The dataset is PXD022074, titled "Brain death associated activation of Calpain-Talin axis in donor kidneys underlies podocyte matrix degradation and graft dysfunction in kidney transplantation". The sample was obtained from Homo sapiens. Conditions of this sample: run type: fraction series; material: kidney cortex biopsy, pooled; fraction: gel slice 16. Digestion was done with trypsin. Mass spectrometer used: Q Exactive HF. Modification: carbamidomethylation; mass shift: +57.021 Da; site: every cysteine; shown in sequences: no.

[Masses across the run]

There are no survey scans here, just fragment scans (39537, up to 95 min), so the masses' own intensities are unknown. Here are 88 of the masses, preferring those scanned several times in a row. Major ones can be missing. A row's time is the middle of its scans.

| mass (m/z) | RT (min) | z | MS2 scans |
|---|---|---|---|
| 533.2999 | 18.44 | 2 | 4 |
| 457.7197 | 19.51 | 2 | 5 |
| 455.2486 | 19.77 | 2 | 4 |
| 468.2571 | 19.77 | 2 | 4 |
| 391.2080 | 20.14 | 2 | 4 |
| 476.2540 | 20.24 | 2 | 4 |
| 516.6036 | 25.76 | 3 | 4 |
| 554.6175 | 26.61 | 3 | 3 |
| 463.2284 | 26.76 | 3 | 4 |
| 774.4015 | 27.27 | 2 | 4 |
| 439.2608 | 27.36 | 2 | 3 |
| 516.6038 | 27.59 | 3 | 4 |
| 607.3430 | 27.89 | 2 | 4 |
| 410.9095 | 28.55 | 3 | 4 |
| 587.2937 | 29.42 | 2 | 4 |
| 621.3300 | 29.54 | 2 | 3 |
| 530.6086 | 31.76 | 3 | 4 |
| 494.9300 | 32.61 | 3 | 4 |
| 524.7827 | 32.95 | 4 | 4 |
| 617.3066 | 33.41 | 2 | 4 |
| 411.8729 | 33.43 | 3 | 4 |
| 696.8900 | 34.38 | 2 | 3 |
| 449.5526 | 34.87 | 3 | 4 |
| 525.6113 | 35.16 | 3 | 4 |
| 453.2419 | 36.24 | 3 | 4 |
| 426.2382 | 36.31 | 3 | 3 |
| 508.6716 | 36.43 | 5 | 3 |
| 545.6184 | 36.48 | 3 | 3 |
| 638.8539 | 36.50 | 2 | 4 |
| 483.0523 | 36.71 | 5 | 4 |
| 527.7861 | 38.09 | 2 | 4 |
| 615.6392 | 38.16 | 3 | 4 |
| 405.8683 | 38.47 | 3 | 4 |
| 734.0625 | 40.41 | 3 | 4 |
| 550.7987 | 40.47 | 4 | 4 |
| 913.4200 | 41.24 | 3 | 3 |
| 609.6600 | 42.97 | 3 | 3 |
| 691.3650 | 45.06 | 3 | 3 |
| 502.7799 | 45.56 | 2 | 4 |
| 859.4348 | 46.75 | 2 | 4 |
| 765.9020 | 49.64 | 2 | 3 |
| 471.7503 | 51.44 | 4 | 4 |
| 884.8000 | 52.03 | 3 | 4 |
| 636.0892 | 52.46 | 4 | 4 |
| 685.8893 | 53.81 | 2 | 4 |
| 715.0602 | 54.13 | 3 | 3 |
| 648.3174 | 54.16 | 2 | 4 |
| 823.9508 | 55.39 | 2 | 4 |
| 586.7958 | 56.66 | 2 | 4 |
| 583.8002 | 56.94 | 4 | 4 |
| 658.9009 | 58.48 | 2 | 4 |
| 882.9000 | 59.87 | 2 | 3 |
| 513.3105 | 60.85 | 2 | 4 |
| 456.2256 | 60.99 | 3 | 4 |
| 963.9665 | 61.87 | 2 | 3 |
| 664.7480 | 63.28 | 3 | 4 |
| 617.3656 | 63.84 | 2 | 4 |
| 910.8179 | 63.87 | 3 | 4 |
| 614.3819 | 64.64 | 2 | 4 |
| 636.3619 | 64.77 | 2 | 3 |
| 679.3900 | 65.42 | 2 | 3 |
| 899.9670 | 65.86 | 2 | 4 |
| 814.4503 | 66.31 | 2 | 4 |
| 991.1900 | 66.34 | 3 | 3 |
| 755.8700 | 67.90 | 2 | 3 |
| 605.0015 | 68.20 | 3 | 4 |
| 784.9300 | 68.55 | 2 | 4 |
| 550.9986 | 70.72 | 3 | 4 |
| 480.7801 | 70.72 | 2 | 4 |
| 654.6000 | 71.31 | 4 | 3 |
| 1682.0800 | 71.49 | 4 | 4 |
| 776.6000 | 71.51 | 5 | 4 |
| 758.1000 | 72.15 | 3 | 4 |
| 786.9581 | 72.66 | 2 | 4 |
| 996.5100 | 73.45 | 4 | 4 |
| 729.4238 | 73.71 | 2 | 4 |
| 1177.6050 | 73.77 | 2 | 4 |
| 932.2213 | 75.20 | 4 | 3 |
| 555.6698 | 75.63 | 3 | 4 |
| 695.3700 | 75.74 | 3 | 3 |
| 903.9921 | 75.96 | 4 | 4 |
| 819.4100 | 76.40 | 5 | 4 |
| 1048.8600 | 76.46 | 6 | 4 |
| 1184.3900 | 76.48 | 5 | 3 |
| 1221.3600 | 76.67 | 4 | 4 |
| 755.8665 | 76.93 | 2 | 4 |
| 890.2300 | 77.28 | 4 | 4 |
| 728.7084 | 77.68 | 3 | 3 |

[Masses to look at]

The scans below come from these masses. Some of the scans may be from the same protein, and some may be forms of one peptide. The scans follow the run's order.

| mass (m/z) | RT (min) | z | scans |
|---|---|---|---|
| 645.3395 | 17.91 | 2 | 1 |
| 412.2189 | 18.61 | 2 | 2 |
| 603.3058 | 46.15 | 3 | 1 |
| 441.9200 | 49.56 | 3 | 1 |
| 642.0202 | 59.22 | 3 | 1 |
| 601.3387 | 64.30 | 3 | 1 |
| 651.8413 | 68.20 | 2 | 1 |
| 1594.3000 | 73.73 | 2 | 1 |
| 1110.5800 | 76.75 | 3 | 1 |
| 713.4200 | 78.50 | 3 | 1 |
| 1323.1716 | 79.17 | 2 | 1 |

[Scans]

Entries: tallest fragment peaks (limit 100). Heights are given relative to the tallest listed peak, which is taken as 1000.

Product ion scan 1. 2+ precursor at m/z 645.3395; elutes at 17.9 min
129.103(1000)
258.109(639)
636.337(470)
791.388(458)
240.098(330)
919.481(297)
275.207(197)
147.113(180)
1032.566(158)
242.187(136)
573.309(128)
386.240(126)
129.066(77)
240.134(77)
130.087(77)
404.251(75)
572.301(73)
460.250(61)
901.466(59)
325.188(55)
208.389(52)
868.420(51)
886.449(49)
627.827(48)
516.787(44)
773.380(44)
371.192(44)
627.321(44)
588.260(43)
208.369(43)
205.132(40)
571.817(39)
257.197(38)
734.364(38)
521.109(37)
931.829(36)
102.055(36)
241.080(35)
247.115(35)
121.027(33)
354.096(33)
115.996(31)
Annotation: 147.113 is y1 +K; 275.207 is y2 +K; 404.251 is y3 +E; 734.364 is y7; 791.388 is y8 +G; 919.481 is y9 +K; 1032.566 is y10 +I; 516.787 is y10++; 258.109 is b2 +EQ; 371.192 is b3 +I; 129.103 is y1-H2O; 130.087 is y1-NH3; 257.197 is y2-H2O; 386.240 is y3-H2O; 773.380 is y8-H2O; 901.466 is y9-H2O; 571.817 is y11-H2O++; 572.301 is y11-NH3++; 240.098 is b2-H2O; 241.080 is b2-NH3; 868.420 is b9-H2O; 102.055 is a1; 636.337 is precursor-H2O++; 242.187 is int IK
Candidate: EQIKGGTGDEKK
Match probability: 0.99

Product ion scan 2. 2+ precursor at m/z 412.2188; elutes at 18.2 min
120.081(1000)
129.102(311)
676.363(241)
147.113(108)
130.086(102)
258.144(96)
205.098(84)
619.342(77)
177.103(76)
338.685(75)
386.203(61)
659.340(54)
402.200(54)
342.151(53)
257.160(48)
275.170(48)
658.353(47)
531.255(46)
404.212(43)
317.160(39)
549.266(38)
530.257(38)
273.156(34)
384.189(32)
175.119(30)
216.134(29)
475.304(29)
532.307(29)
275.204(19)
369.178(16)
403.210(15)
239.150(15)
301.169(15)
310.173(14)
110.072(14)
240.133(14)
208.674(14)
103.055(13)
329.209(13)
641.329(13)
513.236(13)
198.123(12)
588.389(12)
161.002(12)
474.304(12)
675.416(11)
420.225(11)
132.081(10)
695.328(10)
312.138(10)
Annotation: 147.113 is y1 +K; 275.170 is y2 +Q; 404.212 is y3 +E; 532.307 is y4 +K; 619.342 is y5 +S; 310.173 is y5++; 676.363 is y6 +G; 338.685 is y6++; 205.098 is b2 +FG; 420.225 is b4 +SK; 549.266 is b5 +E; 129.102 is y1-H2O; 130.086 is y1-NH3; 257.160 is y2-H2O; 258.144 is y2-NH3; 386.203 is y3-H2O; 301.169 is y5-H2O++; 658.353 is y6-H2O; 659.340 is y6-NH3; 531.255 is b5-H2O; 177.103 is a2; 403.210 is precursor-H2O++; 198.123 is int SK-H2O; 216.134 is int SK; 273.156 is int GSK; 402.200 is int GSKE; 120.081 is imm(F)
Candidate: FGSKEQK
Match probability: 0.99

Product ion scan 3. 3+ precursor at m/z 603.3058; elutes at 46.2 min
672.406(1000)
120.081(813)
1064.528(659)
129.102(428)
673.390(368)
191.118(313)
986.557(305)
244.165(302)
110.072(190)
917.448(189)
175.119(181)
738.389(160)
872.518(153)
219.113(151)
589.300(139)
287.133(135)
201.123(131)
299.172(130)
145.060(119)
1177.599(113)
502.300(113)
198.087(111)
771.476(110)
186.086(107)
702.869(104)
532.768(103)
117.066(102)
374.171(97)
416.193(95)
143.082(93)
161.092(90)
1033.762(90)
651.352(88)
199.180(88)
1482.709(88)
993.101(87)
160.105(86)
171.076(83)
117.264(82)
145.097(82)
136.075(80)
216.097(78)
Annotation: 244.165 is y2 +PK; 673.390 is y5 +CRI; 917.448 is y7 +ED; 1064.528 is y8 +F; 532.768 is y8++; 1177.599 is y9 +I; 589.300 is y9++; 702.869 is y11++ +NL; 738.389 is y12++ +A; 145.060 is b2 +GS; 129.102 is y1-H2O; 117.066 is a2; 287.133 is int TAN; 299.172 is int ANL; 120.081 is imm(F)
Candidate: GSSTANLIFEDCRIPK
Match probability: 0.99

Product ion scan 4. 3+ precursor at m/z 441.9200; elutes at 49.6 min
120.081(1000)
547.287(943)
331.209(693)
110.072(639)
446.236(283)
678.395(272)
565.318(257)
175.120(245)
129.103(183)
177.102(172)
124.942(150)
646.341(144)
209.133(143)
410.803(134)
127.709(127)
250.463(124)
Annotation: 175.120 is y1 +R; 331.209 is y3 +GV; 446.236 is y4 +N[Deamidated]; 547.287 is y5 +T; 646.341 is y6 +V; 565.318 is b5; 678.395 is b6 +L; 120.081 is imm(F)
Candidate: KAFFALVTN[Deamidated]GVR
Match probability: 0.99

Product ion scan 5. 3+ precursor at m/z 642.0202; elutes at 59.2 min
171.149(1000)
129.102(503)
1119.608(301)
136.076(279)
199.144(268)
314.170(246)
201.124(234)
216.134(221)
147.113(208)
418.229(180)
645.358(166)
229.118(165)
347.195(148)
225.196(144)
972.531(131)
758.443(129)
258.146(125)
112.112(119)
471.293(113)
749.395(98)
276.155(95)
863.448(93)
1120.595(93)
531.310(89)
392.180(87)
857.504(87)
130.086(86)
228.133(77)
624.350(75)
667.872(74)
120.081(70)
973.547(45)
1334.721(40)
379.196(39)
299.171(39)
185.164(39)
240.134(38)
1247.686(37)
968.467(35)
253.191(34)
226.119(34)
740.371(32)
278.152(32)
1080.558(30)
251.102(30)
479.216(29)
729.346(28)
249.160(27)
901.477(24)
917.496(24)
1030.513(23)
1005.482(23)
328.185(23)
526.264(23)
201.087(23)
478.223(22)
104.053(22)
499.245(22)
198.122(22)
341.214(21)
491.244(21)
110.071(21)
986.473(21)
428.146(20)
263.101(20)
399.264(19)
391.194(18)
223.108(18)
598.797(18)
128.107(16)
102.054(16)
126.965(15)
Annotation: 147.113 is y1 +K; 276.155 is y2 +E; 347.195 is y3 +A; 418.229 is y4 +A; 531.310 is y5 +L; 645.358 is y6 +N; 758.443 is y7 +I; 857.504 is y8 +V; 972.531 is y9 +D; 1119.608 is y10 +F; 1247.686 is y11 +K; 624.350 is y11++; 1334.721 is y12 +S; 667.872 is y12++; 749.395 is y13++ +Y; 863.448 is y15++ +DI; 199.144 is b2 +VV; 314.170 is b3 +D; 129.102 is y1-H2O; 130.086 is y1-NH3; 258.146 is y2-H2O; 171.149 is a2; 198.122 is int SK-H2O; 201.087 is int AE; 201.124 is int DI-CO; 216.134 is int SK; 223.108 is int YS-CO; 228.133 is int IN; 229.118 is int DI; 251.102 is int YS; 263.101 is int FD; 299.171 is int NLA; 328.185 is int VDI; 379.196 is int YSK; 391.194 is int KFD; 392.180 is int DIY; 479.216 is int DIYS; 526.264 is int YSKF; 102.054 is imm(E); 120.081 is imm(F); 136.076 is imm(Y)
Candidate: VVDIYSKFDVINLAAEK
Match probability: 0.99

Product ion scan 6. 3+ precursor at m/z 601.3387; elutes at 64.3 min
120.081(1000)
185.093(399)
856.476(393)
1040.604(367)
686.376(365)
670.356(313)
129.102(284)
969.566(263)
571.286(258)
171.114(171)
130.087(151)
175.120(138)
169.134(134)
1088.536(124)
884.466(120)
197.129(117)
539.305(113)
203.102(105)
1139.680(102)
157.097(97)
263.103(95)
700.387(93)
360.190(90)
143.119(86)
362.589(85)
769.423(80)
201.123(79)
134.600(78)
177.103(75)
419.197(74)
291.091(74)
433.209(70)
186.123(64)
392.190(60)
Annotation: 175.120 is y1 +R; 539.305 is y4 +VQH; 686.376 is y5 +F; 856.476 is y7 +GI; 969.566 is y8 +L; 1040.604 is y9 +A; 1139.680 is y10 +V; 203.102 is b2 +TT; 185.093 is b2-H2O; 169.134 is int PV-CO; 197.129 is int PV; 360.190 is int PVY; 120.081 is imm(F)
Candidate: TTTPVYVALGIFVQHR
Match probability: 0.99
Likely interfering peptide: LGFDVVFNYK, 2+, precursor 601.31. Ions: 171.114 is b2; 433.209 is b4; 571.286 is y4; 670.356 is y5; 769.423 is y6

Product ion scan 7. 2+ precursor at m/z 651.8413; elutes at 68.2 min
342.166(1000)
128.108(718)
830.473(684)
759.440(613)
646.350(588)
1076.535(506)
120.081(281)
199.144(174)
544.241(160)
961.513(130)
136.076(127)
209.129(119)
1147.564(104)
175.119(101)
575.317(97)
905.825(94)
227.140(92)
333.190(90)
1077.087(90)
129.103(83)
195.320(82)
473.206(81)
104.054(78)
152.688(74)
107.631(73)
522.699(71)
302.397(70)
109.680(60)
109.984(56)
Annotation: 175.119 is y1 +R; 333.190 is y3 +SA; 575.317 is y5 +LE; 646.350 is y6 +A; 759.440 is y7 +L; 830.473 is y8 +A; 961.513 is y9 +M; 1076.535 is y10 +D; 1147.564 is y11 +A; 227.140 is b2 +[Acetyl]-LA; 342.166 is b3 +D; 473.206 is b4 +M; 544.241 is b5 +A; 209.129 is b2-H2O; 128.108 is a1; 199.144 is a2; 104.054 is imm(M)
Candidate: [Acetyl]-LADMALALESAR
Match probability: 0.85
Close rivals: other [0.15]

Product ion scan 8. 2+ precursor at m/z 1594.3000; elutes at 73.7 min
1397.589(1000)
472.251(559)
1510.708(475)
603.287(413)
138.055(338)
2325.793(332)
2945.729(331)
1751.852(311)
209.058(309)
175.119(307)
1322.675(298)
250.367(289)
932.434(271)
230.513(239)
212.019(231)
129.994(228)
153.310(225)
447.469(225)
Annotation: 175.119 is y1 +R; 472.251 is y4 +PAE; 603.287 is y5 +M; 932.434 is y8 +VTE; 1510.708 is y14; 1751.852 is y16 +QI; 1322.675 is b14
Candidate: LAASEAATAISHQAIQILGGMGYVTEMPAER as its M+1 isotope
Match probability: 0.60
Close rivals: other [0.40]

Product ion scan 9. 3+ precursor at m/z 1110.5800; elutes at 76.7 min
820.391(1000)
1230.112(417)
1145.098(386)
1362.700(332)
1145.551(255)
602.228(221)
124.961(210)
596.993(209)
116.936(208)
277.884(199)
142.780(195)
Annotation: 1362.700 is y14; 820.391 is y16++ +YN
Candidate: AAFTGRKELVM[Oxidation]LLLEYNADTTIVNGSGQTAK as its M+2 isotope
Match probability: 0.30
Close rivals: AAFTGRKELVM[Oxidation]LLLEYNADTTIVN[Deamidated]GSGQTAK as its M+1 isotope [0.20]; TITDVINIGIGGSDLGPLMVTEALKPYSSGGPR as its M+1 isotope [0.15]; AAFTGRKELVM[Oxidation]LLLEYN[Deamidated]ADTTIVNGSGQTAK as its M+1 isotope [0.10]; other [0.25]

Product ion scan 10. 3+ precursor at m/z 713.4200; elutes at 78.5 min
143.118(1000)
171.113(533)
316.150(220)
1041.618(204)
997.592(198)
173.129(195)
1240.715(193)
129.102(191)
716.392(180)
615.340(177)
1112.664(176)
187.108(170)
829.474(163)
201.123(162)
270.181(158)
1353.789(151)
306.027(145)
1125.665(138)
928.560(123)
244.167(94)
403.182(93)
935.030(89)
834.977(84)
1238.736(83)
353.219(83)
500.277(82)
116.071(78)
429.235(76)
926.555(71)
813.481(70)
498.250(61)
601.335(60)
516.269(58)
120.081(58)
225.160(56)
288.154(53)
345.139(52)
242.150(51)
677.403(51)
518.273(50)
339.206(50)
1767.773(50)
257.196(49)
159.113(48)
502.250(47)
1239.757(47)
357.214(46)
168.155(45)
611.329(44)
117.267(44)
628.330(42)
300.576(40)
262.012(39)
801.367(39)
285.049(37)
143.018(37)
Annotation: 116.071 is y1 +P; 244.167 is y2 +K; 615.340 is y6; 716.392 is y7 +T; 829.474 is y8 +L; 928.560 is y9 +V; 1041.618 is y10 +L; 1112.664 is y11 +A; 1240.715 is y12 +Q; 1353.789 is y13 +L; 677.403 is y13++; 834.977 is y16++ +SDI; 935.030 is y18++ +SL; 171.113 is b2 +GI; 270.181 is b3 +V; 357.214 is b4 +S; 242.150 is y4-H2O++; 339.206 is b4-H2O; 143.118 is a2; 159.113 is int VS-CO; 173.129 is int SL-CO; 187.108 is int VS; 201.123 is int SL; 257.196 is int KK; 288.154 is int SLS; 316.150 is int LSD; 345.139 is int TGGE; 403.182 is int SLSD; 429.235 is int LSDI
Candidate: GIVSLSDILQALVLTGGEKKP
Match probability: 0.99

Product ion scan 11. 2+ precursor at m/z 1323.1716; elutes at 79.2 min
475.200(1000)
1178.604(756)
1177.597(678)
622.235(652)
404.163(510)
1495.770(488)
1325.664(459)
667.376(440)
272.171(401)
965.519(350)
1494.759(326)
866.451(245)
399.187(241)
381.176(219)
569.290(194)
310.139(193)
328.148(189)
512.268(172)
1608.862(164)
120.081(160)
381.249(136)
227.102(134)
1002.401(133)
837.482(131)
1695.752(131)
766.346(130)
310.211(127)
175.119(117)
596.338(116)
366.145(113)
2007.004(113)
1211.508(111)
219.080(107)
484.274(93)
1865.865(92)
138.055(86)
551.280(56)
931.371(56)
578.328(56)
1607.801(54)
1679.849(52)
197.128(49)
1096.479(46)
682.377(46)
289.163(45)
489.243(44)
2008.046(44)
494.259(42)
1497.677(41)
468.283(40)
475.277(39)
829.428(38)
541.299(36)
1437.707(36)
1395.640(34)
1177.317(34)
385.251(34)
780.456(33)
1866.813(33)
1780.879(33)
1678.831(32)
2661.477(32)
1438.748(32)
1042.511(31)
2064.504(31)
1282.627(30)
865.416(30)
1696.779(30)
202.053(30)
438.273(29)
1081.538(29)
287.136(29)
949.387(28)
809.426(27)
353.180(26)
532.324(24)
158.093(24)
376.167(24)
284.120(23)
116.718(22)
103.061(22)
Annotation: 175.119 is y1 +R; 289.163 is y2 +N; 489.243 is y4 +AE; 766.346 is y6 +NY; 865.416 is y7 +V; 1096.479 is y9 +CA; 1211.508 is y10 +D; 1395.640 is y12 +AL; 1695.752 is y15 +AQT; 1865.865 is y17 +GI; 197.128 is b2 +[Delta:H(2)C(2)]-IG; 310.211 is b3 +I; 381.249 is b4 +A; 468.283 is b5 +S; 596.338 is b6 +Q; 667.376 is b7 +A; 780.456 is b8 +L; 837.482 is b9 +G; 158.093 is y1-NH3; 578.328 is b6-H2O
Candidate: [Delta:H(2)C(2)]-IGIASQALGIAQTALDCAVNYAENR
Match probability: 0.90

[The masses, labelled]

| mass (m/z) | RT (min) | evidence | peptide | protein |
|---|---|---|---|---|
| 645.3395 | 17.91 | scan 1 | EQIKGGTGDEKK | AIMP1 |
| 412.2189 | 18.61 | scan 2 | FGSKEQK | ACADS (or a close relative) |
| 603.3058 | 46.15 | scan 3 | GSSTANLIFEDCRIPK | ACADS |
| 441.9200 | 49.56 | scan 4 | KAFFALVTN[Deamidated]GVR | PRKAG1 |
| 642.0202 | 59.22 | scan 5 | VVDIYSKFDVINLAAEK | PRKAG1 (or a close relative) |
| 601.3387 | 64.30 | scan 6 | TTTPVYVALGIFVQHR | PRKAG1 |
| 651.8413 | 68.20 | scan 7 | [Acetyl]-LADMALALESAR | ACADS |
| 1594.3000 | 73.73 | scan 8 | LAASEAATAISHQAIQILGGMGYVTEMPAER as its M+1 isotope (uncertain) | ACADS, if the peptide is right |
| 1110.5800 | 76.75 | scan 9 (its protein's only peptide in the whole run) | AAFTGRKELVM[Oxidation]LLLEYNADTTIVNGSGQTAK as its M+2 isotope (only a guess) | OSBPL1A, if the peptide is right (rests on one peptide) |
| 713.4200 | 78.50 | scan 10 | GIVSLSDILQALVLTGGEKKP | PRKAG1 |
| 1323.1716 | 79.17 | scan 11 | [Delta:H(2)C(2)]-IGIASQALGIAQTALDCAVNYAENR | ACADS |

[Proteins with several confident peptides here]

- Scans 2, 3, 7 and 11: 4 peptides of Short-chain specific acyl-CoA dehydrogenase, mitochondrial (ACADS, P16219). These scans cover residues 130-136, 235-250, 273-297 and 314-325 of its 412 residues. 1 of the peptides could also come from a close relative. Scan 8 may belong here too.
- Scans 4, 5, 6 and 10: 4 peptides of 5'-AMP-activated protein kinase subunit gamma-1 (PRKAG1, P54619). These scans cover residues 59-70, 209-224, 237-253 and 311-331 of its 331 residues. 1 of the peptides could also come from a close relative.